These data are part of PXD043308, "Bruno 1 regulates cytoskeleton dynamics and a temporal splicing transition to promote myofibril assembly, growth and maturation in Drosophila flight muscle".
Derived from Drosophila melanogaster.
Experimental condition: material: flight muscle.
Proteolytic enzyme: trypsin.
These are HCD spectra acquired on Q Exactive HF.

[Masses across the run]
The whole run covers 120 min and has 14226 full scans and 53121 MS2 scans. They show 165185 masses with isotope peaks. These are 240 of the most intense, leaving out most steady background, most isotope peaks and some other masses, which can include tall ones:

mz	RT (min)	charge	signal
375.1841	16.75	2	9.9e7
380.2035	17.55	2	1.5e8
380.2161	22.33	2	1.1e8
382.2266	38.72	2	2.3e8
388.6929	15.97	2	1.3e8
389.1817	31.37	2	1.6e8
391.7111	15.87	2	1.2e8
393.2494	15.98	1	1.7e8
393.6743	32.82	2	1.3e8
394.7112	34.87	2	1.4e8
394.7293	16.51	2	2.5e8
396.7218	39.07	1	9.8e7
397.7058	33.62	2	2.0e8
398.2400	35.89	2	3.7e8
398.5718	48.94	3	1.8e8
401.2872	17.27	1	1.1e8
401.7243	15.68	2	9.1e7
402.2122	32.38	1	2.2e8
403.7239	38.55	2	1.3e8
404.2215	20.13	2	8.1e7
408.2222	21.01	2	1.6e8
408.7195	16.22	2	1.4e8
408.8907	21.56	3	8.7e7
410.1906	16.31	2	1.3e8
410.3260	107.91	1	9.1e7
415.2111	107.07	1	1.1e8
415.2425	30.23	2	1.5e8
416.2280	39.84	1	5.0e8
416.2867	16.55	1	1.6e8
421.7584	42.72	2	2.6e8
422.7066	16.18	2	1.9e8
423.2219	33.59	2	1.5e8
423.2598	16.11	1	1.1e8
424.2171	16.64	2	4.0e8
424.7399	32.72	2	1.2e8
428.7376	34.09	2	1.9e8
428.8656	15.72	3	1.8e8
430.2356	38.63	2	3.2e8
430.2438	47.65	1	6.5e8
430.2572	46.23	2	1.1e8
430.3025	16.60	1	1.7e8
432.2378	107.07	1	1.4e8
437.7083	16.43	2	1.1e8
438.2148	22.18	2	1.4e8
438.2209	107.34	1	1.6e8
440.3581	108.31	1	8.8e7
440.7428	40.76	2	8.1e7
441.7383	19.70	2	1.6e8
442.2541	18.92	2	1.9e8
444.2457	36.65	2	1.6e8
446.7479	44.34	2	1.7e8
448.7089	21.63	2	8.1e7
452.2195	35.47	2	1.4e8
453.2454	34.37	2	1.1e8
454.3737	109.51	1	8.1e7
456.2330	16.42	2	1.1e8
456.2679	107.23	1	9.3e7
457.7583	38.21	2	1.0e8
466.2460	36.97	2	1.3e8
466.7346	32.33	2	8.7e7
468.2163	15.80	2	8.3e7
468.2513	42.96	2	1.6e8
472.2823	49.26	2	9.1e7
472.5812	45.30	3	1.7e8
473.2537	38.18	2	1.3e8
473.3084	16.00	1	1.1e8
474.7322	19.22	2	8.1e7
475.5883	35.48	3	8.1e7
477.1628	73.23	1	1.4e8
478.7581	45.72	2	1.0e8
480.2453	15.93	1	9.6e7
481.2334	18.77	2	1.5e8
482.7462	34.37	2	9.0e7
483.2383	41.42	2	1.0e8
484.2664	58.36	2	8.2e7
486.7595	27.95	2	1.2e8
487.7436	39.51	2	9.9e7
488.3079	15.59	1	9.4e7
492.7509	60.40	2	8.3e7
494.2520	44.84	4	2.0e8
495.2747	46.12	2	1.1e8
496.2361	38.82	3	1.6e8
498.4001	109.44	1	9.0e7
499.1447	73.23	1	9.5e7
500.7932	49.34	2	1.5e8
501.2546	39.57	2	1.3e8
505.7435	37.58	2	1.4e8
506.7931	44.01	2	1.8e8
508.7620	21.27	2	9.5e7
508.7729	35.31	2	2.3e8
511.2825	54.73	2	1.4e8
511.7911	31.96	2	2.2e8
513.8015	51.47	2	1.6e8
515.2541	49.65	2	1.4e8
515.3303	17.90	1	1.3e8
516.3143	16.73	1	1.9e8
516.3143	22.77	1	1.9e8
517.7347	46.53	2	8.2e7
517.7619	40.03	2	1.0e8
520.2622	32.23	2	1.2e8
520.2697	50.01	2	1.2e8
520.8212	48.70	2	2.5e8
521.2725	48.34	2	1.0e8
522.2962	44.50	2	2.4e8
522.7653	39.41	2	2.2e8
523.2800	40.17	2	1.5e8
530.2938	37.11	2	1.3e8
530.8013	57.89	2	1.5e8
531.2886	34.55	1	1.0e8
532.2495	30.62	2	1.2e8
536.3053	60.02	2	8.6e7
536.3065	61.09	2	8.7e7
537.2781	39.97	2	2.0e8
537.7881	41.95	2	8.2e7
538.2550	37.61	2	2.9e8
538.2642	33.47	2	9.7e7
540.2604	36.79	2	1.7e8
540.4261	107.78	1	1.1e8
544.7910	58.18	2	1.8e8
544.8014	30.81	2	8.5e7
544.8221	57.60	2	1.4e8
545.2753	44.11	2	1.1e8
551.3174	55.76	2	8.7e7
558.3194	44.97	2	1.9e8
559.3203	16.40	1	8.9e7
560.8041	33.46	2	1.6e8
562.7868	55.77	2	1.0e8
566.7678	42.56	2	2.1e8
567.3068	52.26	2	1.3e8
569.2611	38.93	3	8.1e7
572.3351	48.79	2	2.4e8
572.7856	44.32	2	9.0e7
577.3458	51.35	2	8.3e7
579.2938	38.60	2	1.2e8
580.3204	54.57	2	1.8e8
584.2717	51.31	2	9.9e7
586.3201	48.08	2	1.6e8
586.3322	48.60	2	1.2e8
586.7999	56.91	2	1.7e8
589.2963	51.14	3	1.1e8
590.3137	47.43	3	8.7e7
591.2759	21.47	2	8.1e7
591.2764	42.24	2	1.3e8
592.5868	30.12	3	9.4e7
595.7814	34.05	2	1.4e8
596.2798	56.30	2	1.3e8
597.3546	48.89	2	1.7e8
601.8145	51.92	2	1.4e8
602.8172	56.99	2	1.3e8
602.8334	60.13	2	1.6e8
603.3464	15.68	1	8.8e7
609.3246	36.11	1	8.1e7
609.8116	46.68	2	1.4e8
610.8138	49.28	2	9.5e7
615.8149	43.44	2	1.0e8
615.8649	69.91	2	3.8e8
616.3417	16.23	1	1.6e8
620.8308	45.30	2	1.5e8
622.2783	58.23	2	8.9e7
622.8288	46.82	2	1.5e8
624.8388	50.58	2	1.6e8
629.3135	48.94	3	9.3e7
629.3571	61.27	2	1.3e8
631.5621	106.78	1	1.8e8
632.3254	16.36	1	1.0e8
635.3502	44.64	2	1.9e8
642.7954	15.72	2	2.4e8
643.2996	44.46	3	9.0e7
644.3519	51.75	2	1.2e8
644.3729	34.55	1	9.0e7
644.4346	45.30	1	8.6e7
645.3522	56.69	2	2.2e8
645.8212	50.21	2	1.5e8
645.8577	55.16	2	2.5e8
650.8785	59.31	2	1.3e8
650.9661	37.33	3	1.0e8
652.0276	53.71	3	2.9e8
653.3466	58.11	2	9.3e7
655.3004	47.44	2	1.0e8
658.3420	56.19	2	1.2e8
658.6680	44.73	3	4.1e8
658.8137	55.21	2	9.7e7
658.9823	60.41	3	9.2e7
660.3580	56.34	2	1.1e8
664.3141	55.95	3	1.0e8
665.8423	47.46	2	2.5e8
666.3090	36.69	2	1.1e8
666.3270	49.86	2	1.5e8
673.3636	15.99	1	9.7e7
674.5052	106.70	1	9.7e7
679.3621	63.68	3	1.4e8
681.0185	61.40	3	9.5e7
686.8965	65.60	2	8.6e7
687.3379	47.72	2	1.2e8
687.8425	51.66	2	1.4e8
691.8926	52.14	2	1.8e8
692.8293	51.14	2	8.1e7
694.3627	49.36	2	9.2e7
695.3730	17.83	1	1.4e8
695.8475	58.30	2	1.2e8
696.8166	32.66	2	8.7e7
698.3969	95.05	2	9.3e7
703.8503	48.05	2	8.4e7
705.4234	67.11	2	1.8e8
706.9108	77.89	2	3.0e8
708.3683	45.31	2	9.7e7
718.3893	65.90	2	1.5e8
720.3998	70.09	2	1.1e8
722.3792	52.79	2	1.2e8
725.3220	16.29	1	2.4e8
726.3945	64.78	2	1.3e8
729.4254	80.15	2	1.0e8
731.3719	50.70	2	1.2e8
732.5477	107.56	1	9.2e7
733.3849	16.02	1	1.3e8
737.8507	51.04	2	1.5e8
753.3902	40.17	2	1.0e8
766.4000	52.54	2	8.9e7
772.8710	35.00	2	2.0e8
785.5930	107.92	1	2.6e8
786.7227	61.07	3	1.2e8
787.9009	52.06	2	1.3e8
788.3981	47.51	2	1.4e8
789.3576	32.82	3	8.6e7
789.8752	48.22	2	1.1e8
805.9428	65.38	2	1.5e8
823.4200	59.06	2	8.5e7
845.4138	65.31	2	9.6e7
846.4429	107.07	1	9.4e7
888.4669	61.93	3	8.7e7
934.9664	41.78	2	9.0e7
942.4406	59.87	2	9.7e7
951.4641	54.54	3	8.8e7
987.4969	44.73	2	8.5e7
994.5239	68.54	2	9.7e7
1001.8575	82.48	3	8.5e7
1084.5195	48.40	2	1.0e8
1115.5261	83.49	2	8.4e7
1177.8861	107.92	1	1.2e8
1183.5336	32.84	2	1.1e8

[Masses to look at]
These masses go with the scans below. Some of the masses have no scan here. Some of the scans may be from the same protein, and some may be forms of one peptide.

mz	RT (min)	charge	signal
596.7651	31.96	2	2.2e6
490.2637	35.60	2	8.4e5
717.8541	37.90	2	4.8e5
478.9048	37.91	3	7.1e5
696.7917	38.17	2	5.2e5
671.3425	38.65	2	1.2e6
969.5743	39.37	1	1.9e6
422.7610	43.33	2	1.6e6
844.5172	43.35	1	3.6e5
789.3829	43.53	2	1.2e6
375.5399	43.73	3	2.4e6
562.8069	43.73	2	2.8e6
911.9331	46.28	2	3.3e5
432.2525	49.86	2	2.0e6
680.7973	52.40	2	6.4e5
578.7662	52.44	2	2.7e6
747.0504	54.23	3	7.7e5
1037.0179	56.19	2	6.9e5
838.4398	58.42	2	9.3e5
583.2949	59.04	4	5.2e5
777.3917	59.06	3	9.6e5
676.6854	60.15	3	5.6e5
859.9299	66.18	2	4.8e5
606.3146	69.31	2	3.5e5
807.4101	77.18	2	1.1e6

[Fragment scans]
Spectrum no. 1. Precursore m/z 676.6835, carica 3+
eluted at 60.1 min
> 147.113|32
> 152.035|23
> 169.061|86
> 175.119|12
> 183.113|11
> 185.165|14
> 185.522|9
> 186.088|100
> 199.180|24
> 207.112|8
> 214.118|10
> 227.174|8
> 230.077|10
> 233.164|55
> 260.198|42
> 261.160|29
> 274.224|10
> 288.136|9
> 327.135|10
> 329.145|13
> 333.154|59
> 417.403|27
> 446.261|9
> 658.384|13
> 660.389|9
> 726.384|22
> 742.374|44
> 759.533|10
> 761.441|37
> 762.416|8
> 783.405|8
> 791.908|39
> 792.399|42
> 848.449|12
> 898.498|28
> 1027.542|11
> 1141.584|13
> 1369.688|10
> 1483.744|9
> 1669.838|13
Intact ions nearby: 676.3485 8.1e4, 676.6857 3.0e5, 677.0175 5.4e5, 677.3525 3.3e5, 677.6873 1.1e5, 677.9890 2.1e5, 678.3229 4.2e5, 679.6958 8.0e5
Possible identities:
#1 GQFIVNDLNEHTTLGELK (high)
From: Ubiquitin thioesterase Otu1 (Yod1, Q9VRJ9)
Fragment assignments:
> 147.113|32 = y(1)
> 152.035|23 = unknown
> 169.061|86 = b(2)-NH3
> 175.119|12 = unknown
> 183.113|11 = unknown
> 185.165|14 = unknown
> 185.522|9 = unknown
> 186.088|100 = b(2)
> 199.180|24 = unknown
> 207.112|8 = unknown
> 214.118|10 = VN internal
> 227.174|8 = unknown
> 230.077|10 = ND internal
> 233.164|55 = FI-CO internal
> 260.198|42 = y(2)
> 261.160|29 = FI internal
> 274.224|10 = unknown
> 288.136|9 = unknown
> 327.135|10 = unknown
> 329.145|13 = VND internal
> 333.154|59 = b(3)
> 417.403|27 = unknown
> 446.261|9 = y(4)
> 658.384|13 = unknown
> 660.389|9 = y(6)
> 726.384|22 = unknown
> 742.374|44 = y(13)++
> 759.533|10 = unknown
> 761.441|37 = y(7)
> 762.416|8 = unknown
> 783.405|8 = unknown
> 791.908|39 = unknown
> 792.399|42 = unknown
> 848.449|12 = y(15)++
> 898.498|28 = y(8)
> 1027.542|11 = y(9)
> 1141.584|13 = y(10)
> 1369.688|10 = y(12)
> 1483.744|9 = y(13)
> 1669.838|13 = unknown

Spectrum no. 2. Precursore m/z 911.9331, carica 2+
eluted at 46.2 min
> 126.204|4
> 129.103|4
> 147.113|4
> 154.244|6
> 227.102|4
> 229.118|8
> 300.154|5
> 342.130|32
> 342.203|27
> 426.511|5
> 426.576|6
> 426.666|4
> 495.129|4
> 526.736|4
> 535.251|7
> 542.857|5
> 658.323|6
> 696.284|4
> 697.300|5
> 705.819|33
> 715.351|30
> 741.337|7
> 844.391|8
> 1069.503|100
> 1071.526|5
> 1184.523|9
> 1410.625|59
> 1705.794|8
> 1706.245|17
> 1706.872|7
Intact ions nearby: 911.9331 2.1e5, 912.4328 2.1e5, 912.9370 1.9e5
Possible identities:
#1 IDIAPEDPQEGGPASNGR (fairly high)
From: Solute carrier organic anion transporter family member 74D (Oatp74D, Q9VVH9)
Fragment assignments:
> 126.204|4 = unknown
> 129.103|4 = unknown
> 147.113|4 = unknown
> 154.244|6 = unknown
> 227.102|4 = PE internal
> 229.118|8 = b(2)
> 300.154|5 = DIA internal
> 342.130|32 = PED internal
> 342.203|27 = b(3)
> 426.511|5 = unknown
> 426.576|6 = unknown
> 426.666|4 = unknown
> 495.129|4 = unknown
> 526.736|4 = y(11)-NH3++
> 535.251|7 = y(11)++
> 542.857|5 = unknown
> 658.323|6 = y(7)
> 696.284|4 = PEDPQE internal
> 697.300|5 = y(14)-NH3++
> 705.819|33 = y(14)++
> 715.351|30 = y(8)
> 741.337|7 = y(15)++
> 844.391|8 = y(9)
> 1069.503|100 = y(11)
> 1071.526|5 = unknown
> 1184.523|9 = y(12)
> 1410.625|59 = y(14)
> 1705.794|8 = unknown
> 1706.245|17 = unknown
> 1706.872|7 = unknown

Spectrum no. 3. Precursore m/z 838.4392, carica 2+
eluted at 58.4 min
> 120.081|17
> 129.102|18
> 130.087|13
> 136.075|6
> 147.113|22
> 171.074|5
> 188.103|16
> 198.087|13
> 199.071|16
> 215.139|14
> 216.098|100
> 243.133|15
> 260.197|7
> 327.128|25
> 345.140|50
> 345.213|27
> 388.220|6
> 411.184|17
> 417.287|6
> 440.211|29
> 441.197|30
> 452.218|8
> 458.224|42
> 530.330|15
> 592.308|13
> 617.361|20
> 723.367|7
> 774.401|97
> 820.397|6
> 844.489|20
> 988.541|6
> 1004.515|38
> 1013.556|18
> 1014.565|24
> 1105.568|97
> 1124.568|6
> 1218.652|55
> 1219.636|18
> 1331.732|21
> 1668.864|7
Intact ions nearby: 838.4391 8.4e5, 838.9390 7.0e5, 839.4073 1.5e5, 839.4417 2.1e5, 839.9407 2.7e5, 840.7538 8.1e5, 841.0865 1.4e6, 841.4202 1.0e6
Possible identities:
#1 NTELITC[Carbamidomethyl]NLSGNVLK (high)
From: FI16115p1 (Sclp, H0RNK3)
Fragment assignments:
> 120.081|17 = unknown
> 129.102|18 = y(1)-H2O
> 130.087|13 = y(1)-NH3
> 136.075|6 = unknown
> 147.113|22 = y(1)
> 171.074|5 = unknown
> 188.103|16 = a(2)
> 198.087|13 = b(2)-H2O
> 199.071|16 = b(2)-NH3
> 215.139|14 = IT internal
> 216.098|100 = b(2)
> 243.133|15 = EL internal
> 260.197|7 = y(2)
> 327.128|25 = b(3)-H2O
> 345.140|50 = b(3)
> 345.213|27 = unknown
> 388.220|6 = unknown
> 411.184|17 = unknown
> 417.287|6 = unknown
> 440.211|29 = b(4)-H2O
> 441.197|30 = b(4)-NH3
> 452.218|8 = unknown
> 458.224|42 = b(4)
> 530.330|15 = y(5)
> 592.308|13 = unknown
> 617.361|20 = y(6)
> 723.367|7 = unknown
> 774.401|97 = unknown
> 820.397|6 = unknown
> 844.489|20 = y(8)
> 988.541|6 = unknown
> 1004.515|38 = y(9)
> 1013.556|18 = unknown
> 1014.565|24 = unknown
> 1105.568|97 = y(10)
> 1124.568|6 = unknown
> 1218.652|55 = y(11)
> 1219.636|18 = unknown
> 1331.732|21 = y(12)
> 1668.864|7 = unknown

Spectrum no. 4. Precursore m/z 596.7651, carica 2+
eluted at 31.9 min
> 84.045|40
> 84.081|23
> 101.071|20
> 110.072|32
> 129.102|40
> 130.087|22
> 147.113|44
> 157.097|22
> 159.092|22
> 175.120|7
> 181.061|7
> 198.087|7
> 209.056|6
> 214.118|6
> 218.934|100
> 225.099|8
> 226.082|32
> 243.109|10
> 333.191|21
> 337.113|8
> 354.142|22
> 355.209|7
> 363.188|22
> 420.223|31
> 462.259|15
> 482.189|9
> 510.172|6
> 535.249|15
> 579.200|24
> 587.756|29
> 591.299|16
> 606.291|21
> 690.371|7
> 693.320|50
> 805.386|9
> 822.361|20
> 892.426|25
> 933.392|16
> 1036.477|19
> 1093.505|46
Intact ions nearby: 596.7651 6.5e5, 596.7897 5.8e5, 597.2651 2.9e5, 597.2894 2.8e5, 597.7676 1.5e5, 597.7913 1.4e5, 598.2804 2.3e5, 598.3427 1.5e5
Possible identities:
#1 QNQESADSWK (high)
From: Eukaryotic translation initiation factor 3 subunit E (eIF3e, O77410)
Fragment assignments:
> 84.045|40 = E-H2O immonium
> 84.081|23 = K-NH3 immonium
> 101.071|20 = a(1)
> 110.072|32 = unknown
> 129.102|40 = y(1)-H2O
> 130.087|22 = y(1)-NH3
> 147.113|44 = y(1)
> 157.097|22 = unknown
> 159.092|22 = W immonium
> 175.120|7 = unknown
> 181.061|7 = unknown
> 198.087|7 = unknown
> 209.056|6 = unknown
> 214.118|6 = unknown
> 218.934|100 = unknown
> 225.099|8 = b(2)-H2O
> 226.082|32 = b(2)-NH3
> 243.109|10 = b(2)
> 333.191|21 = y(2)
> 337.113|8 = unknown
> 354.142|22 = b(3)-NH3
> 355.209|7 = unknown
> 363.188|22 = unknown
> 420.223|31 = y(3)
> 462.259|15 = unknown
> 482.189|9 = unknown
> 510.172|6 = unknown
> 535.249|15 = y(4)
> 579.200|24 = unknown
> 587.756|29 = prec-H2O++
> 591.299|16 = unknown
> 606.291|21 = y(5)
> 690.371|7 = unknown
> 693.320|50 = y(6)
> 805.386|9 = unknown
> 822.361|20 = y(7)
> 892.426|25 = unknown
> 933.392|16 = y(8)-NH3
> 1036.477|19 = unknown
> 1093.505|46 = unknown

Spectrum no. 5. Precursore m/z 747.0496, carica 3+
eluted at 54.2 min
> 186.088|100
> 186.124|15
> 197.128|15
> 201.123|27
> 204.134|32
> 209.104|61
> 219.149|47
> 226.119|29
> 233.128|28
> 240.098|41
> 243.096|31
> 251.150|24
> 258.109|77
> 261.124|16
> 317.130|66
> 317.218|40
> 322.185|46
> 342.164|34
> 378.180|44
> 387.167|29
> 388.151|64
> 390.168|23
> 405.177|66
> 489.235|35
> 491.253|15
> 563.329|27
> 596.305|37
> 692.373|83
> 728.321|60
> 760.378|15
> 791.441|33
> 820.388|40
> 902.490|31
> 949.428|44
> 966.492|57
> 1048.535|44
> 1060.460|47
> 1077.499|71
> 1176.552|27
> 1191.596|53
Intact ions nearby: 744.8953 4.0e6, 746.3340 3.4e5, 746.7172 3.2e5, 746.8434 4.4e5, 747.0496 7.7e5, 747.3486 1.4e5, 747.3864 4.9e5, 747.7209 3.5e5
Possible identities:
#1 HIIAQEVAADPQSYNDAVLGK (fairly high)
From: Ubiquitin thioesterase Otu1 (Yod1, Q9VRJ9)
Fragment assignments:
> 186.088|100 = unknown
> 186.124|15 = y(2)-H2O
> 197.128|15 = unknown
> 201.123|27 = unknown
> 204.134|32 = y(2)
> 209.104|61 = unknown
> 219.149|47 = unknown
> 226.119|29 = unknown
> 233.128|28 = unknown
> 240.098|41 = unknown
> 243.096|31 = unknown
> 251.150|24 = b(2)
> 258.109|77 = AAD internal
> 261.124|16 = unknown
> 317.130|66 = unknown
> 317.218|40 = y(3)
> 322.185|46 = unknown
> 342.164|34 = unknown
> 378.180|44 = unknown
> 387.167|29 = unknown
> 388.151|64 = unknown
> 390.168|23 = unknown
> 405.177|66 = unknown
> 489.235|35 = unknown
> 491.253|15 = unknown
> 563.329|27 = b(5)
> 596.305|37 = y(11)++
> 692.373|83 = b(6)
> 728.321|60 = unknown
> 760.378|15 = unknown
> 791.441|33 = b(7)
> 820.388|40 = unknown
> 902.490|31 = unknown
> 949.428|44 = unknown
> 966.492|57 = y(9)
> 1048.535|44 = b(10)
> 1060.460|47 = unknown
> 1077.499|71 = unknown
> 1176.552|27 = unknown
> 1191.596|53 = y(11)

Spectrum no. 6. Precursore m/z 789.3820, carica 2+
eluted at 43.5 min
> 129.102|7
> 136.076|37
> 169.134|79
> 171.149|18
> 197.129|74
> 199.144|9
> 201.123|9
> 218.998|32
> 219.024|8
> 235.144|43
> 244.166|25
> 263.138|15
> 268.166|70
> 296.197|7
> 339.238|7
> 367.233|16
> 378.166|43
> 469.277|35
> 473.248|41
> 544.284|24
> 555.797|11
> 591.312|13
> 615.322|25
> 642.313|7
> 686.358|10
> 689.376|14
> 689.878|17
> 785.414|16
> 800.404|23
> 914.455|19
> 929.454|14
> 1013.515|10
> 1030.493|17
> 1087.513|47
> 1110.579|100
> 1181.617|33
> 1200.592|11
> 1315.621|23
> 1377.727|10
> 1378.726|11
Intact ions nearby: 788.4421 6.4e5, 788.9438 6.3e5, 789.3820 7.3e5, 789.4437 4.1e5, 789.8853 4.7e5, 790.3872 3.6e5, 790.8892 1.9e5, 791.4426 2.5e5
Possible identities:
#1 YVDLGTENAAAPNSR (high)
From: LP09696p (Tango9, Q9VGF5)
Fragment assignments:
> 129.102|7 = unknown
> 136.076|37 = Y immonium
> 169.134|79 = unknown
> 171.149|18 = unknown
> 197.129|74 = unknown
> 199.144|9 = unknown
> 201.123|9 = unknown
> 218.998|32 = unknown
> 219.024|8 = unknown
> 235.144|43 = a(2)
> 244.166|25 = unknown
> 263.138|15 = b(2)
> 268.166|70 = unknown
> 296.197|7 = unknown
> 339.238|7 = unknown
> 367.233|16 = unknown
> 378.166|43 = b(3)
> 469.277|35 = unknown
> 473.248|41 = y(4)
> 544.284|24 = y(5)
> 555.797|11 = unknown
> 591.312|13 = unknown
> 615.322|25 = y(6)
> 642.313|7 = unknown
> 686.358|10 = y(7)
> 689.376|14 = unknown
> 689.878|17 = unknown
> 785.414|16 = unknown
> 800.404|23 = y(8)
> 914.455|19 = unknown
> 929.454|14 = unknown
> 1013.515|10 = unknown
> 1030.493|17 = y(10)
> 1087.513|47 = y(11)
> 1110.579|100 = unknown
> 1181.617|33 = unknown
> 1200.592|11 = y(12)
> 1315.621|23 = y(13)
> 1377.727|10 = unknown
> 1378.726|11 = unknown

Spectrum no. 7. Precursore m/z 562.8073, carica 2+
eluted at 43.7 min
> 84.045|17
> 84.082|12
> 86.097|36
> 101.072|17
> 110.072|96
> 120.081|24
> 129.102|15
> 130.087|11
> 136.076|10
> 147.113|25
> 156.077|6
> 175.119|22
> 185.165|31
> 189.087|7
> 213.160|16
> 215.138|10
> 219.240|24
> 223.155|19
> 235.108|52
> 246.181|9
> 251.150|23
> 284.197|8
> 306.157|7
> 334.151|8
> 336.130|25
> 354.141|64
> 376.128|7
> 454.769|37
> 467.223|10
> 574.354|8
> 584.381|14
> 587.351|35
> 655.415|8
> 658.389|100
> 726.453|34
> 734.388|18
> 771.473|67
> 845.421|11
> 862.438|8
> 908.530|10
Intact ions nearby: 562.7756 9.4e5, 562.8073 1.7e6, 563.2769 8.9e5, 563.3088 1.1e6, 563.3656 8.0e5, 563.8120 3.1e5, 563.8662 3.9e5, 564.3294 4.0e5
Possible identities:
#1 SEHLAGLIER (high)
From: Eukaryotic translation initiation factor 3 subunit E (eIF3e, O77410)
Fragment assignments:
> 84.045|17 = E-H2O immonium
> 84.082|12 = unknown
> 86.097|36 = L/I immonium
> 101.072|17 = unknown
> 110.072|96 = H immonium
> 120.081|24 = unknown
> 129.102|15 = unknown
> 130.087|11 = unknown
> 136.076|10 = unknown
> 147.113|25 = unknown
> 156.077|6 = unknown
> 175.119|22 = y(1)
> 185.165|31 = unknown
> 189.087|7 = a(2)
> 213.160|16 = unknown
> 215.138|10 = unknown
> 219.240|24 = unknown
> 223.155|19 = HL-CO internal
> 235.108|52 = unknown
> 246.181|9 = unknown
> 251.150|23 = HL internal
> 284.197|8 = GLI internal
> 306.157|7 = unknown
> 334.151|8 = unknown
> 336.130|25 = b(3)-H2O
> 354.141|64 = b(3)
> 376.128|7 = unknown
> 454.769|37 = y(8)++
> 467.223|10 = b(4)
> 574.354|8 = unknown
> 584.381|14 = unknown
> 587.351|35 = y(5)
> 655.415|8 = unknown
> 658.389|100 = y(6)
> 726.453|34 = unknown
> 734.388|18 = unknown
> 771.473|67 = y(7)
> 845.421|11 = unknown
> 862.438|8 = unknown
> 908.530|10 = y(8)

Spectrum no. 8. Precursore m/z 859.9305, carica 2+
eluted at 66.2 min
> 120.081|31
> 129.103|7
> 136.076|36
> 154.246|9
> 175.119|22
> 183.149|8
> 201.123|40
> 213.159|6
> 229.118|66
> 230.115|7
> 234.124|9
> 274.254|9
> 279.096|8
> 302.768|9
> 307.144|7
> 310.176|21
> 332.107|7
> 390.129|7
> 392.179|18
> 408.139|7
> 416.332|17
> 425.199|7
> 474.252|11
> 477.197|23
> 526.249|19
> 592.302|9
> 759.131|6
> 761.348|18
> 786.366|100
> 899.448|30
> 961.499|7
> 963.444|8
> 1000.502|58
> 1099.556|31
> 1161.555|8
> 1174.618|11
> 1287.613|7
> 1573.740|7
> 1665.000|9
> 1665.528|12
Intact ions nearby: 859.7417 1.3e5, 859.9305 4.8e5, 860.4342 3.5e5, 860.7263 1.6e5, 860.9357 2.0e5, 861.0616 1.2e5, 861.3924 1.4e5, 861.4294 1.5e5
Possible identities:
#1 VEYDLVTLPYTDYK (high)
From: LP09696p (Tango9, Q9VGF5)
Fragment assignments:
> 120.081|31 = unknown
> 129.103|7 = y(1)-H2O
> 136.076|36 = Y immonium
> 154.246|9 = unknown
> 175.119|22 = unknown
> 183.149|8 = unknown
> 201.123|40 = a(2)
> 213.159|6 = LV internal
> 229.118|66 = b(2)
> 230.115|7 = unknown
> 234.124|9 = unknown
> 274.254|9 = unknown
> 279.096|8 = YD internal
> 302.768|9 = unknown
> 307.144|7 = unknown
> 310.176|21 = y(2)
> 332.107|7 = unknown
> 390.129|7 = EYD-H2O internal
> 392.179|18 = b(3)
> 408.139|7 = EYD internal
> 416.332|17 = unknown
> 425.199|7 = y(3)
> 474.252|11 = unknown
> 477.197|23 = PYTD internal
> 526.249|19 = y(4)
> 592.302|9 = unknown
> 759.131|6 = unknown
> 761.348|18 = unknown
> 786.366|100 = y(6)
> 899.448|30 = y(7)
> 961.499|7 = unknown
> 963.444|8 = unknown
> 1000.502|58 = y(8)
> 1099.556|31 = y(9)
> 1161.555|8 = unknown
> 1174.618|11 = unknown
> 1287.613|7 = unknown
> 1573.740|7 = unknown
> 1665.000|9 = unknown
> 1665.528|12 = unknown

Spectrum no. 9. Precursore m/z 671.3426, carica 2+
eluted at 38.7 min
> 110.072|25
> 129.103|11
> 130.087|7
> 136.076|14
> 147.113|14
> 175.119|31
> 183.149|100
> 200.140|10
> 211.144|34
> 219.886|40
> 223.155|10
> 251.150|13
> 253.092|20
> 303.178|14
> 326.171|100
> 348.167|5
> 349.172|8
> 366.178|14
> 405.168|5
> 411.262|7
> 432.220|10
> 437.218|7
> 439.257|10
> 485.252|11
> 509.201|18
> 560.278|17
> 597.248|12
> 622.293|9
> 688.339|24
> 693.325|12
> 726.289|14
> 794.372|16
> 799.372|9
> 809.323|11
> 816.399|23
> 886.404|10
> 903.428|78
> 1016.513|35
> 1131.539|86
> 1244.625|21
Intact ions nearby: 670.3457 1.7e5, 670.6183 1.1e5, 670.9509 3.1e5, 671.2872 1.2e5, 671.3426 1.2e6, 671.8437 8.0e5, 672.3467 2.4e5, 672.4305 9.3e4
Possible identities:
#1 PLDLSQQQEQR (high)
From: Ubiquitin thioesterase Otu1 (Yod1, Q9VRJ9)
Fragment assignments:
> 110.072|25 = unknown
> 129.103|11 = unknown
> 130.087|7 = unknown
> 136.076|14 = unknown
> 147.113|14 = unknown
> 175.119|31 = y(1)
> 183.149|100 = a(2)
> 200.140|10 = unknown
> 211.144|34 = b(2)
> 219.886|40 = unknown
> 223.155|10 = unknown
> 251.150|13 = unknown
> 253.092|20 = unknown
> 303.178|14 = y(2)
> 326.171|100 = b(3)
> 348.167|5 = unknown
> 349.172|8 = unknown
> 366.178|14 = unknown
> 405.168|5 = unknown
> 411.262|7 = a(4)
> 432.220|10 = y(3)
> 437.218|7 = unknown
> 439.257|10 = b(4)
> 485.252|11 = unknown
> 509.201|18 = unknown
> 560.278|17 = y(4)
> 597.248|12 = unknown
> 622.293|9 = unknown
> 688.339|24 = y(5)
> 693.325|12 = unknown
> 726.289|14 = unknown
> 794.372|16 = unknown
> 799.372|9 = y(6)-NH3
> 809.323|11 = unknown
> 816.399|23 = y(6)
> 886.404|10 = y(7)-NH3
> 903.428|78 = y(7)
> 1016.513|35 = y(8)
> 1131.539|86 = y(9)
> 1244.625|21 = y(10)

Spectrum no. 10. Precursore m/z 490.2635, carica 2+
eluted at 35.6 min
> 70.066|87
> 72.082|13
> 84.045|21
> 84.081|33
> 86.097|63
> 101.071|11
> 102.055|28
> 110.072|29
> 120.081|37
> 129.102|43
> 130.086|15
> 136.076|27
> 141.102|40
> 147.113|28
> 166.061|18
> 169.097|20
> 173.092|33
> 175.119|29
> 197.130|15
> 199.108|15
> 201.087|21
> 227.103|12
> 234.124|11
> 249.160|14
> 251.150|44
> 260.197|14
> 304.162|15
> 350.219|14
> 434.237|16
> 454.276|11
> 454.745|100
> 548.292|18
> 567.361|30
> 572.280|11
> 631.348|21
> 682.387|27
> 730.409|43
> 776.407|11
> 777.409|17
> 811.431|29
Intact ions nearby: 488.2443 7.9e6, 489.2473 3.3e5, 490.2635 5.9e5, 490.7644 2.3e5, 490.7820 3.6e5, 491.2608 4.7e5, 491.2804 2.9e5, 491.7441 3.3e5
Possible identities:
#1 APEDLGHLK (high)
From: Solute carrier organic anion transporter family member 74D (Oatp74D, Q9VVH9)
Fragment assignments:
> 70.066|87 = P immonium
> 72.082|13 = unknown
> 84.045|21 = E-H2O immonium
> 84.081|33 = K-NH3 immonium
> 86.097|63 = L/I immonium
> 101.071|11 = unknown
> 102.055|28 = E immonium
> 110.072|29 = H immonium
> 120.081|37 = unknown
> 129.102|43 = y(1)-H2O
> 130.086|15 = y(1)-NH3
> 136.076|27 = unknown
> 141.102|40 = a(2)
> 147.113|28 = y(1)
> 166.061|18 = unknown
> 169.097|20 = b(2)
> 173.092|33 = unknown
> 175.119|29 = unknown
> 197.130|15 = unknown
> 199.108|15 = PE-CO internal
> 201.087|21 = unknown
> 227.103|12 = PE internal
> 234.124|11 = unknown
> 249.160|14 = unknown
> 251.150|44 = HL internal
> 260.197|14 = y(2)
> 304.162|15 = unknown
> 350.219|14 = unknown
> 434.237|16 = unknown
> 454.276|11 = y(4)
> 454.745|100 = y(8)++
> 548.292|18 = unknown
> 567.361|30 = y(5)
> 572.280|11 = unknown
> 631.348|21 = unknown
> 682.387|27 = y(6)
> 730.409|43 = unknown
> 776.407|11 = unknown
> 777.409|17 = unknown
> 811.431|29 = y(7)

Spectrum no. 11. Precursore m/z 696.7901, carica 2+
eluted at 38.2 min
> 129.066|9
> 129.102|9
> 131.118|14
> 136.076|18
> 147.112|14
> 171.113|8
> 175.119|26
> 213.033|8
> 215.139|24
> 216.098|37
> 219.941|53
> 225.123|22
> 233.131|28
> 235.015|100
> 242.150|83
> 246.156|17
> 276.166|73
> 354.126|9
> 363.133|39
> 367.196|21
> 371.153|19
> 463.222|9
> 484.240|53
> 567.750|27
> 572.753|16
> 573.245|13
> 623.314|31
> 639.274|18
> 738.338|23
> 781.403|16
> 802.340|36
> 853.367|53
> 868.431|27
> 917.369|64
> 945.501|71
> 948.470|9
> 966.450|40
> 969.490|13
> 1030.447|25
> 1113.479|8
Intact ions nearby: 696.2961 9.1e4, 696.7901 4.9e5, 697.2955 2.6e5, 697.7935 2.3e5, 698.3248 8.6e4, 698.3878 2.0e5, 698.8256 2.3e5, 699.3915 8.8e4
Possible identities:
#1 TNM[Oxidation]IDYTM[Oxidation]DTR (high)
From: Eukaryotic translation initiation factor 3 subunit E (eIF3e, O77410)
Fragment assignments:
> 129.066|9 = unknown
> 129.102|9 = unknown
> 131.118|14 = unknown
> 136.076|18 = Y immonium
> 147.112|14 = unknown
> 171.113|8 = unknown
> 175.119|26 = y(1)
> 213.033|8 = unknown
> 215.139|24 = unknown
> 216.098|37 = b(2)
> 219.941|53 = unknown
> 225.123|22 = unknown
> 233.131|28 = unknown
> 235.015|100 = unknown
> 242.150|83 = unknown
> 246.156|17 = unknown
> 276.166|73 = y(2)
> 354.126|9 = unknown
> 363.133|39 = b(3)
> 367.196|21 = unknown
> 371.153|19 = unknown
> 463.222|9 = unknown
> 484.240|53 = unknown
> 567.750|27 = unknown
> 572.753|16 = unknown
> 573.245|13 = unknown
> 623.314|31 = unknown
> 639.274|18 = y(5)
> 738.338|23 = y(6)-CH4SO
> 781.403|16 = unknown
> 802.340|36 = y(6)
> 853.367|53 = y(7)-CH4SO
> 868.431|27 = unknown
> 917.369|64 = y(7)
> 945.501|71 = unknown
> 948.470|9 = unknown
> 966.450|40 = y(8)-CH4SO
> 969.490|13 = unknown
> 1030.447|25 = y(8)
> 1113.479|8 = unknown

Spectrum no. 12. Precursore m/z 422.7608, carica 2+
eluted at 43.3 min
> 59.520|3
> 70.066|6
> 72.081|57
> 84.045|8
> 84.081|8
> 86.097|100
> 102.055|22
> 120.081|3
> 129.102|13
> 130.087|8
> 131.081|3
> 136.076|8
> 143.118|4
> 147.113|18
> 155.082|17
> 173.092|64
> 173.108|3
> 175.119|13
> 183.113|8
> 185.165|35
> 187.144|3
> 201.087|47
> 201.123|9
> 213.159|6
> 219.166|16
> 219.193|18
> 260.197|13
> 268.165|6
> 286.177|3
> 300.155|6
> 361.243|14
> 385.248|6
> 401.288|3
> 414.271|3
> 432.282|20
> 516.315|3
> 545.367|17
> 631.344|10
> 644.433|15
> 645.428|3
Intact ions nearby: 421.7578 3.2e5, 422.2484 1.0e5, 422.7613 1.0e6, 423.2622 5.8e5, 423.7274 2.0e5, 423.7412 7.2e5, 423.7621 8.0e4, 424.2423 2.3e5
Possible identities:
#1 AEVLATLK (high)
From: Eukaryotic translation initiation factor 3 subunit E (eIF3e, O77410)
Fragment assignments:
> 59.520|3 = unknown
> 70.066|6 = unknown
> 72.081|57 = V immonium
> 84.045|8 = E-H2O immonium
> 84.081|8 = K-NH3 immonium
> 86.097|100 = L/I immonium
> 102.055|22 = E immonium
> 120.081|3 = unknown
> 129.102|13 = y(1)-H2O
> 130.087|8 = y(1)-NH3
> 131.081|3 = unknown
> 136.076|8 = unknown
> 143.118|4 = unknown
> 147.113|18 = y(1)
> 155.082|17 = unknown
> 173.092|64 = a(2)
> 173.108|3 = unknown
> 175.119|13 = unknown
> 183.113|8 = unknown
> 185.165|35 = VL-CO internal
> 187.144|3 = unknown
> 201.087|47 = b(2)
> 201.123|9 = unknown
> 213.159|6 = VL internal
> 219.166|16 = unknown
> 219.193|18 = unknown
> 260.197|13 = y(2)
> 268.165|6 = LAT-H2O internal
> 286.177|3 = LAT internal
> 300.155|6 = b(3)
> 361.243|14 = y(3)
> 385.248|6 = unknown
> 401.288|3 = unknown
> 414.271|3 = y(4)-H2O
> 432.282|20 = y(4)
> 516.315|3 = unknown
> 545.367|17 = y(5)
> 631.344|10 = unknown
> 644.433|15 = y(6)
> 645.428|3 = unknown

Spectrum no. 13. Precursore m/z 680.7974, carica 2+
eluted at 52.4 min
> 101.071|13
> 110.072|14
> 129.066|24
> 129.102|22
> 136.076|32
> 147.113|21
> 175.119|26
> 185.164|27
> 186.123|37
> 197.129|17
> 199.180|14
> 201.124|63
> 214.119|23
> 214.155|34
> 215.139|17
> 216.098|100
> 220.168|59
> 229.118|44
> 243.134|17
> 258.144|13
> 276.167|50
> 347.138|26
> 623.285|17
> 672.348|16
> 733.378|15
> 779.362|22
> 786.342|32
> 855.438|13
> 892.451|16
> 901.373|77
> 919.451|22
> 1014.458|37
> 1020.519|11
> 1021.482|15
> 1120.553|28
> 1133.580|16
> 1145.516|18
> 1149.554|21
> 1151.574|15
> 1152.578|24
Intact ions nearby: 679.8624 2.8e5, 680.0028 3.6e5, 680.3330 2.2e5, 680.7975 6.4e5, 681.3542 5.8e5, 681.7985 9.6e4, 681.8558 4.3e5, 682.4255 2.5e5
Relative to scan 11, the neutral mass is about 31.99 Da lighter. The peaks in common include scan 11's b(2), y(1) and y(2).
Possible identities:
#1 TNMIDYTMDTR (high)
From: Eukaryotic translation initiation factor 3 subunit E (eIF3e, O77410)
Fragment assignments:
> 101.071|13 = unknown
> 110.072|14 = unknown
> 129.066|24 = unknown
> 129.102|22 = unknown
> 136.076|32 = Y immonium
> 147.113|21 = unknown
> 175.119|26 = y(1)
> 185.164|27 = unknown
> 186.123|37 = unknown
> 197.129|17 = unknown
> 199.180|14 = unknown
> 201.124|63 = unknown
> 214.119|23 = unknown
> 214.155|34 = unknown
> 215.139|17 = unknown
> 216.098|100 = b(2)
> 220.168|59 = unknown
> 229.118|44 = unknown
> 243.134|17 = unknown
> 258.144|13 = unknown
> 276.167|50 = y(2)
> 347.138|26 = b(3)
> 623.285|17 = y(5)
> 672.348|16 = unknown
> 733.378|15 = unknown
> 779.362|22 = unknown
> 786.342|32 = y(6)
> 855.438|13 = unknown
> 892.451|16 = unknown
> 901.373|77 = y(7)
> 919.451|22 = unknown
> 1014.458|37 = y(8)
> 1020.519|11 = unknown
> 1021.482|15 = unknown
> 1120.553|28 = unknown
> 1133.580|16 = unknown
> 1145.516|18 = unknown
> 1149.554|21 = unknown
> 1151.574|15 = unknown
> 1152.578|24 = unknown

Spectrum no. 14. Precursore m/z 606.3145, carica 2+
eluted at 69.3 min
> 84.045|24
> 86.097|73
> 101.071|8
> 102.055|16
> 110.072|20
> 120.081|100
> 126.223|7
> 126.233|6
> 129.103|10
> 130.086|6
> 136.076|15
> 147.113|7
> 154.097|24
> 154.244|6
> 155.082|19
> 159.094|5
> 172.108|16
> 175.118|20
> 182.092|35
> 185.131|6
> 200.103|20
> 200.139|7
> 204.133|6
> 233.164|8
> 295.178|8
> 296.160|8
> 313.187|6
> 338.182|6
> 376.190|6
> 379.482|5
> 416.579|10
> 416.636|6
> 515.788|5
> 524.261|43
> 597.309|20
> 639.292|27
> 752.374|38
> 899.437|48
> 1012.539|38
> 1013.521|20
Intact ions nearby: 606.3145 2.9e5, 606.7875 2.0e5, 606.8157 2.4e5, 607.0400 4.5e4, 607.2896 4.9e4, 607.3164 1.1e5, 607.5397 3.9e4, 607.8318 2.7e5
Possible identities:
#1 QALFLDWYR (high)
From: LP09696p (Tango9, Q9VGF5)
Fragment assignments:
> 84.045|24 = Q-NH3 immonium
> 86.097|73 = L/I immonium
> 101.071|8 = a(1)
> 102.055|16 = unknown
> 110.072|20 = unknown
> 120.081|100 = F immonium
> 126.223|7 = unknown
> 126.233|6 = unknown
> 129.103|10 = unknown
> 130.086|6 = unknown
> 136.076|15 = Y immonium
> 147.113|7 = unknown
> 154.097|24 = unknown
> 154.244|6 = unknown
> 155.082|19 = unknown
> 159.094|5 = W immonium
> 172.108|16 = a(2)
> 175.118|20 = y(1)
> 182.092|35 = b(2)-H2O
> 185.131|6 = unknown
> 200.103|20 = b(2)
> 200.139|7 = unknown
> 204.133|6 = unknown
> 233.164|8 = unknown
> 295.178|8 = b(3)-H2O
> 296.160|8 = b(3)-NH3
> 313.187|6 = b(3)
> 338.182|6 = y(2)
> 376.190|6 = unknown
> 379.482|5 = unknown
> 416.579|10 = unknown
> 416.636|6 = unknown
> 515.788|5 = unknown
> 524.261|43 = y(3)
> 597.309|20 = prec-H2O++
> 639.292|27 = y(4)
> 752.374|38 = y(5)
> 899.437|48 = y(6)
> 1012.539|38 = unknown
> 1013.521|20 = unknown

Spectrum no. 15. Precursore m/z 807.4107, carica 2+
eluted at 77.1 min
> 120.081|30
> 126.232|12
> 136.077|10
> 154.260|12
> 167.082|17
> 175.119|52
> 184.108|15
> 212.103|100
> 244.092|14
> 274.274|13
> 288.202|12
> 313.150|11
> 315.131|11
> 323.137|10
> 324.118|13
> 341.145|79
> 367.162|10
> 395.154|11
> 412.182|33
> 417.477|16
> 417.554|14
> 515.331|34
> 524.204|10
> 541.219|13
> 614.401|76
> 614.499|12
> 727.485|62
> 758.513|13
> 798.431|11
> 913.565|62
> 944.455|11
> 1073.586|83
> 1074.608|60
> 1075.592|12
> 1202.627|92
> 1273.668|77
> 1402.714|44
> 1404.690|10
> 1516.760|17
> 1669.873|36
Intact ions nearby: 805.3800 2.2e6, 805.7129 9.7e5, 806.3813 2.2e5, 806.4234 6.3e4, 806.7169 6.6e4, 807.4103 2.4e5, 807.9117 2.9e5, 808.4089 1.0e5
Possible identities:
#1 PNEAEC[Carbamidomethyl]WIVNLIR (high)
From: Eukaryotic translation initiation factor 3 subunit E (eIF3e, O77410)
Fragment assignments:
> 120.081|30 = unknown
> 126.232|12 = unknown
> 136.077|10 = unknown
> 154.260|12 = unknown
> 167.082|17 = unknown
> 175.119|52 = y(1)
> 184.108|15 = a(2)
> 212.103|100 = b(2)
> 244.092|14 = NE internal
> 274.274|13 = unknown
> 288.202|12 = y(2)
> 313.150|11 = a(3)
> 315.131|11 = NEA internal
> 323.137|10 = b(3)-H2O
> 324.118|13 = b(3)-NH3
> 341.145|79 = b(3)
> 367.162|10 = unknown
> 395.154|11 = b(4)-NH3
> 412.182|33 = b(4)
> 417.477|16 = unknown
> 417.554|14 = unknown
> 515.331|34 = y(4)
> 524.204|10 = b(5)-NH3
> 541.219|13 = b(5)
> 614.401|76 = y(5)
> 614.499|12 = unknown
> 727.485|62 = y(6)
> 758.513|13 = unknown
> 798.431|11 = unknown
> 913.565|62 = y(7)
> 944.455|11 = unknown
> 1073.586|83 = y(8)
> 1074.608|60 = unknown
> 1075.592|12 = unknown
> 1202.627|92 = y(9)
> 1273.668|77 = y(10)
> 1402.714|44 = y(11)
> 1404.690|10 = unknown
> 1516.760|17 = y(12)
> 1669.873|36 = unknown

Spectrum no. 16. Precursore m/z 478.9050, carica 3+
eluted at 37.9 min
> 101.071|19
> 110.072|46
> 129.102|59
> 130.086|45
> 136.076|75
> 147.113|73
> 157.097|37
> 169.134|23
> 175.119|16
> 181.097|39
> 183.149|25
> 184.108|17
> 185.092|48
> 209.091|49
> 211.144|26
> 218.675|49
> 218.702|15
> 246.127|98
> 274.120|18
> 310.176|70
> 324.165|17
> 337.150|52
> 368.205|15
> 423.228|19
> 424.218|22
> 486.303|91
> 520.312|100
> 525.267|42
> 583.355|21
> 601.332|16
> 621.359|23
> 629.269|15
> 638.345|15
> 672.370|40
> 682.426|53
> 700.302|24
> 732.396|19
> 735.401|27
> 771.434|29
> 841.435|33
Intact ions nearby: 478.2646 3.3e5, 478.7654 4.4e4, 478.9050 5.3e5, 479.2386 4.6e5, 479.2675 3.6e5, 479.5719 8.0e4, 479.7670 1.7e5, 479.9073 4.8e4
Possible identities:
#1 YAHEQAPLTGGYK (high)
From: Solute carrier organic anion transporter family member 74D (Oatp74D, Q9VVH9)
Fragment assignments:
> 101.071|19 = Q immonium
> 110.072|46 = H immonium
> 129.102|59 = y(1)-H2O
> 130.086|45 = y(1)-NH3
> 136.076|75 = Y immonium
> 147.113|73 = y(1)
> 157.097|37 = unknown
> 169.134|23 = unknown
> 175.119|16 = unknown
> 181.097|39 = unknown
> 183.149|25 = unknown
> 184.108|17 = unknown
> 185.092|48 = unknown
> 209.091|49 = unknown
> 211.144|26 = unknown
> 218.675|49 = unknown
> 218.702|15 = unknown
> 246.127|98 = unknown
> 274.120|18 = unknown
> 310.176|70 = y(2)
> 324.165|17 = unknown
> 337.150|52 = unknown
> 368.205|15 = y(7)++
> 423.228|19 = unknown
> 424.218|22 = y(4)
> 486.303|91 = unknown
> 520.312|100 = unknown
> 525.267|42 = y(5)
> 583.355|21 = unknown
> 601.332|16 = unknown
> 621.359|23 = unknown
> 629.269|15 = b(5)
> 638.345|15 = y(6)
> 672.370|40 = unknown
> 682.426|53 = unknown
> 700.302|24 = b(6)
> 732.396|19 = unknown
> 735.401|27 = y(7)
> 771.434|29 = unknown
> 841.435|33 = unknown

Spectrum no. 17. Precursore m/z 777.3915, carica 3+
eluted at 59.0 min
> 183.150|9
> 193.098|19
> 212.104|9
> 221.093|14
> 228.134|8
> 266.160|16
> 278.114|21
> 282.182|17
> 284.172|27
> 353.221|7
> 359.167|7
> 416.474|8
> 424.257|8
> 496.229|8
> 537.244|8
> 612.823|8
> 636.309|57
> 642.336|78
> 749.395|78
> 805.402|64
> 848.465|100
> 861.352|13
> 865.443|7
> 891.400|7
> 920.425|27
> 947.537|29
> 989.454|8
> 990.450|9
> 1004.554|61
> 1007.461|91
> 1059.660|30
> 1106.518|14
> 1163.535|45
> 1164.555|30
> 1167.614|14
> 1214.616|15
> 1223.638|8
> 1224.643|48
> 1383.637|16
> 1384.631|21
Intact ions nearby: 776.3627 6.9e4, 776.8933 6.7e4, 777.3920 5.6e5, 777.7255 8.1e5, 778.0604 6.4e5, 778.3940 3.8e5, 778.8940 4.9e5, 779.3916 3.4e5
Possible identities:
#1 NLDHGVLVVGYGVSDYPNFHK (high)
From: Cathepsin F (CtsF, Q9VN93)
Fragment assignments:
> 183.150|9 = unknown
> 193.098|19 = GY-CO internal
> 212.104|9 = PN internal
> 221.093|14 = GY internal
> 228.134|8 = b(2)
> 266.160|16 = y(2)-H2O
> 278.114|21 = GYG internal
> 282.182|17 = unknown
> 284.172|27 = y(2)
> 353.221|7 = unknown
> 359.167|7 = unknown
> 416.474|8 = unknown
> 424.257|8 = unknown
> 496.229|8 = PNFH internal
> 537.244|8 = b(5)
> 612.823|8 = b(12)++
> 636.309|57 = b(6)
> 642.336|78 = y(5)
> 749.395|78 = b(7)
> 805.402|64 = y(6)
> 848.465|100 = b(8)
> 861.352|13 = unknown
> 865.443|7 = unknown
> 891.400|7 = unknown
> 920.425|27 = y(7)
> 947.537|29 = b(9)
> 989.454|8 = y(8)-H2O
> 990.450|9 = y(8)-H2O 13C
> 1004.554|61 = b(10)
> 1007.461|91 = y(8)
> 1059.660|30 = unknown
> 1106.518|14 = y(9)
> 1163.535|45 = unknown
> 1164.555|30 = unknown
> 1167.614|14 = b(11)
> 1214.616|15 = unknown
> 1223.638|8 = unknown
> 1224.643|48 = b(12)
> 1383.637|16 = y(12)
> 1384.631|21 = y(12) 13C

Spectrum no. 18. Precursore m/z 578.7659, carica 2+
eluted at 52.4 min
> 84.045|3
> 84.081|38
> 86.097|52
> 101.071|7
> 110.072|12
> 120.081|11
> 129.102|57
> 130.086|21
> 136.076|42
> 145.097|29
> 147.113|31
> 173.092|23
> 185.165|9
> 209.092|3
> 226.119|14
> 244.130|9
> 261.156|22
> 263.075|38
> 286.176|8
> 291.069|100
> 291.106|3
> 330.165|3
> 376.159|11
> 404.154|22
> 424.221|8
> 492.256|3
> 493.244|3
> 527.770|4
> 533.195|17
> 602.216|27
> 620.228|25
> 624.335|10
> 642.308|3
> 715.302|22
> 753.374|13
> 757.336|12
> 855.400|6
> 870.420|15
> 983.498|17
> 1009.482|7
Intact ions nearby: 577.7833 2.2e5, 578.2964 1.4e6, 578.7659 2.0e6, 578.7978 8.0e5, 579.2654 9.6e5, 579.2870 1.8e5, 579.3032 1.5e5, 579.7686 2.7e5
Possible identities:
#1 KDNDYPYGGK (medium)
From: Uncharacterized protein (Dmel\CG33235, Q7KV35), if the peptide is right
Fragment assignments:
> 84.045|3 = unknown
> 84.081|38 = K-NH3 immonium
> 86.097|52 = unknown
> 101.071|7 = unknown
> 110.072|12 = unknown
> 120.081|11 = unknown
> 129.102|57 = y(1)-H2O
> 130.086|21 = y(1)-NH3
> 136.076|42 = Y immonium
> 145.097|29 = unknown
> 147.113|31 = y(1)
> 173.092|23 = unknown
> 185.165|9 = unknown
> 209.092|3 = unknown
> 226.119|14 = b(2)-H2O
> 244.130|9 = b(2)
> 261.156|22 = y(3)
> 263.075|38 = unknown
> 286.176|8 = unknown
> 291.069|100 = unknown
> 291.106|3 = unknown
> 330.165|3 = unknown
> 376.159|11 = unknown
> 404.154|22 = unknown
> 424.221|8 = y(4)
> 492.256|3 = unknown
> 493.244|3 = unknown
> 527.770|4 = unknown
> 533.195|17 = unknown
> 602.216|27 = unknown
> 620.228|25 = unknown
> 624.335|10 = unknown
> 642.308|3 = unknown
> 715.302|22 = b(6)-H2O
> 753.374|13 = unknown
> 757.336|12 = unknown
> 855.400|6 = unknown
> 870.420|15 = unknown
> 983.498|17 = unknown
> 1009.482|7 = unknown

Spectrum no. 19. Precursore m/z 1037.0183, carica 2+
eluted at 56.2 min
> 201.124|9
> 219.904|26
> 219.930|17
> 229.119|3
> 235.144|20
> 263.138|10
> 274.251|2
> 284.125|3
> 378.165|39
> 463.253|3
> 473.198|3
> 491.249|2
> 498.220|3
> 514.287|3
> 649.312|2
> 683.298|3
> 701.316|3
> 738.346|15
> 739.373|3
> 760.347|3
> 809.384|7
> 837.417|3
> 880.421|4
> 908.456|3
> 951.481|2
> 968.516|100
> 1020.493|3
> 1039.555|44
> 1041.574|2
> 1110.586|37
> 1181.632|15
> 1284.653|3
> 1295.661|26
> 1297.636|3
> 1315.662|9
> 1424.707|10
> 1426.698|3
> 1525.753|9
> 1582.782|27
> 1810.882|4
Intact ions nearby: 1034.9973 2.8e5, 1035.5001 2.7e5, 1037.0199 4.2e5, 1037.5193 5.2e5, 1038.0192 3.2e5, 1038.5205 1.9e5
Relative to scan 6, the neutral mass is about 495.27 Da heavier. Shared peaks include scan 6's b(2) and b(3). Moved by the same mass: scan 6's y(4) to 968.516 (y(9) here), y(5) to 1039.555 (y(10) here), y(6) to 1110.586 (y(11) here), y(7) to 1181.632 (y(12) here), y(8) to 1295.661 (y(13) here).
Possible identities:
#1 YVDLGTENAAAPNSRPADVI (high)
From: LP09696p (Tango9, Q9VGF5)
Fragment assignments:
> 201.124|9 = DL-CO internal
> 219.904|26 = unknown
> 219.930|17 = unknown
> 229.119|3 = DL internal
> 235.144|20 = a(2)
> 263.138|10 = b(2)
> 274.251|2 = unknown
> 284.125|3 = PAD internal
> 378.165|39 = b(3)
> 463.253|3 = a(4)
> 473.198|3 = unknown
> 491.249|2 = b(4)
> 498.220|3 = unknown
> 514.287|3 = y(5)
> 649.312|2 = b(6)
> 683.298|3 = unknown
> 701.316|3 = unknown
> 738.346|15 = unknown
> 739.373|3 = unknown
> 760.347|3 = b(7)-H2O
> 809.384|7 = unknown
> 837.417|3 = unknown
> 880.421|4 = unknown
> 908.456|3 = unknown
> 951.481|2 = y(9)-NH3
> 968.516|100 = y(9)
> 1020.493|3 = unknown
> 1039.555|44 = y(10)
> 1041.574|2 = unknown
> 1110.586|37 = y(11)
> 1181.632|15 = y(12)
> 1284.653|3 = unknown
> 1295.661|26 = y(13)
> 1297.636|3 = unknown
> 1315.662|9 = unknown
> 1424.707|10 = y(14)
> 1426.698|3 = unknown
> 1525.753|9 = y(15)
> 1582.782|27 = y(16)
> 1810.882|4 = y(18)

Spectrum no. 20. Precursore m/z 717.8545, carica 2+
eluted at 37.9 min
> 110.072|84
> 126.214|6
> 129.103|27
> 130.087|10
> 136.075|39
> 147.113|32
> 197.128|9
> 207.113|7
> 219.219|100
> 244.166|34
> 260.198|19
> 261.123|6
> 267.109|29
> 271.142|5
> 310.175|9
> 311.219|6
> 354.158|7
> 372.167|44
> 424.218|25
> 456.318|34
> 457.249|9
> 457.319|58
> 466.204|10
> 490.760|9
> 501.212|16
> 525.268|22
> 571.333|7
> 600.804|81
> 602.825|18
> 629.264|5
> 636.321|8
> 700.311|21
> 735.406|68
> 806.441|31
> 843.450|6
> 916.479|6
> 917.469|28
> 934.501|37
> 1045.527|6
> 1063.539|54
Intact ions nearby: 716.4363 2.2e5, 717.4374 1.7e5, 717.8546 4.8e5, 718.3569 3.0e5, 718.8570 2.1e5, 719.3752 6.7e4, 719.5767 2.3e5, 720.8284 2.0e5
The same neutral mass as scan 16, in a different charge state and at about the same time. The peaks in common include scan 16's b(5), b(6), y(1), y(2), y(4), y(5) and y(7).
Possible identities:
#1 YAHEQAPLTGGYK (high)
From: Solute carrier organic anion transporter family member 74D (Oatp74D, Q9VVH9)
Fragment assignments:
> 110.072|84 = H immonium
> 126.214|6 = unknown
> 129.103|27 = y(1)-H2O
> 130.087|10 = y(1)-NH3
> 136.075|39 = Y immonium
> 147.113|32 = y(1)
> 197.128|9 = unknown
> 207.113|7 = a(2)
> 219.219|100 = unknown
> 244.166|34 = unknown
> 260.198|19 = unknown
> 261.123|6 = unknown
> 267.109|29 = HE internal
> 271.142|5 = unknown
> 310.175|9 = y(2)
> 311.219|6 = unknown
> 354.158|7 = b(3)-H2O
> 372.167|44 = b(3)
> 424.218|25 = y(4)
> 456.318|34 = unknown
> 457.249|9 = unknown
> 457.319|58 = unknown
> 466.204|10 = AHEQ internal
> 490.760|9 = unknown
> 501.212|16 = b(4)
> 525.268|22 = y(5)
> 571.333|7 = unknown
> 600.804|81 = y(11)++
> 602.825|18 = unknown
> 629.264|5 = b(5)
> 636.321|8 = y(12)++
> 700.311|21 = b(6)
> 735.406|68 = y(7)
> 806.441|31 = y(8)
> 843.450|6 = unknown
> 916.479|6 = y(9)-H2O
> 917.469|28 = y(9)-NH3
> 934.501|37 = y(9)
> 1045.527|6 = y(10)-H2O
> 1063.539|54 = y(10)

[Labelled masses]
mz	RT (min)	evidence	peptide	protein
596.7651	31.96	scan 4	QNQESADSWK	eIF3e
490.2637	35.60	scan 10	APEDLGHLK	Oatp74D
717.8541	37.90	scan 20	YAHEQAPLTGGYK	Oatp74D
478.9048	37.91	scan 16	YAHEQAPLTGGYK	Oatp74D
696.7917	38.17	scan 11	TNM[Oxidation]IDYTM[Oxidation]DTR	eIF3e
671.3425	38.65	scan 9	PLDLSQQQEQR	Yod1
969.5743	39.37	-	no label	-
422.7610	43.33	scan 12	AEVLATLK	eIF3e
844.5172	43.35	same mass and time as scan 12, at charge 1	AEVLATLK	eIF3e
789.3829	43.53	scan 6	YVDLGTENAAAPNSR	Tango9
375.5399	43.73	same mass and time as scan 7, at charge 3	SEHLAGLIER	eIF3e
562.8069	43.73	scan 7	SEHLAGLIER	eIF3e
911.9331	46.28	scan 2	IDIAPEDPQEGGPASNGR	Oatp74D
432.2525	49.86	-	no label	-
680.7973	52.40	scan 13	TNMIDYTMDTR	eIF3e
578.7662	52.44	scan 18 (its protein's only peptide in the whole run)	KDNDYPYGGK (uncertain)	Uncharacterized protein (Q7KV35), if the peptide is right (rests on one peptide)
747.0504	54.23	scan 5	HIIAQEVAADPQSYNDAVLGK	Yod1
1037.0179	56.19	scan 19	YVDLGTENAAAPNSRPADVI	Tango9
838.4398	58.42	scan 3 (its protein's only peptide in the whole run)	NTELITC[Carbamidomethyl]NLSGNVLK	Sclp (rests on one peptide)
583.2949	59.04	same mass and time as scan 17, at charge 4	NLDHGVLVVGYGVSDYPNFHK	CtsF
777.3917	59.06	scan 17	NLDHGVLVVGYGVSDYPNFHK	CtsF
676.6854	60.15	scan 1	GQFIVNDLNEHTTLGELK	Yod1
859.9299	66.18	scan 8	VEYDLVTLPYTDYK	Tango9
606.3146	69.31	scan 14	QALFLDWYR	Tango9
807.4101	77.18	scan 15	PNEAEC[Carbamidomethyl]WIVNLIR	eIF3e

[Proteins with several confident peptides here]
- Scans 1, 5 and 9: 3 peptides of Ubiquitin thioesterase Otu1 (Yod1, Q9VRJ9). These scans cover residues 14-31, 55-65 and 184-204 of its 347 residues.
- Scans 2, 10, 16 and 20: 3 peptides of Solute carrier organic anion transporter family member 74D (Oatp74D, Q9VVH9). These scans cover residues 84-92, 116-128 and 783-800 of its 819 residues.
- Scans 4, 7, 11, 12, 13 and 15: 5 peptides of Eukaryotic translation initiation factor 3 subunit E (eIF3e, O77410). These scans cover residues 48-58, 76-83, 358-370, 409-418 and 424-433 of its 435 residues.
- Scans 6, 8, 14 and 19: 4 peptides of LP09696p (Tango9, Q9VGF5). These scans cover residues 168-181, 343-351 and 362-381 of its 381 residues.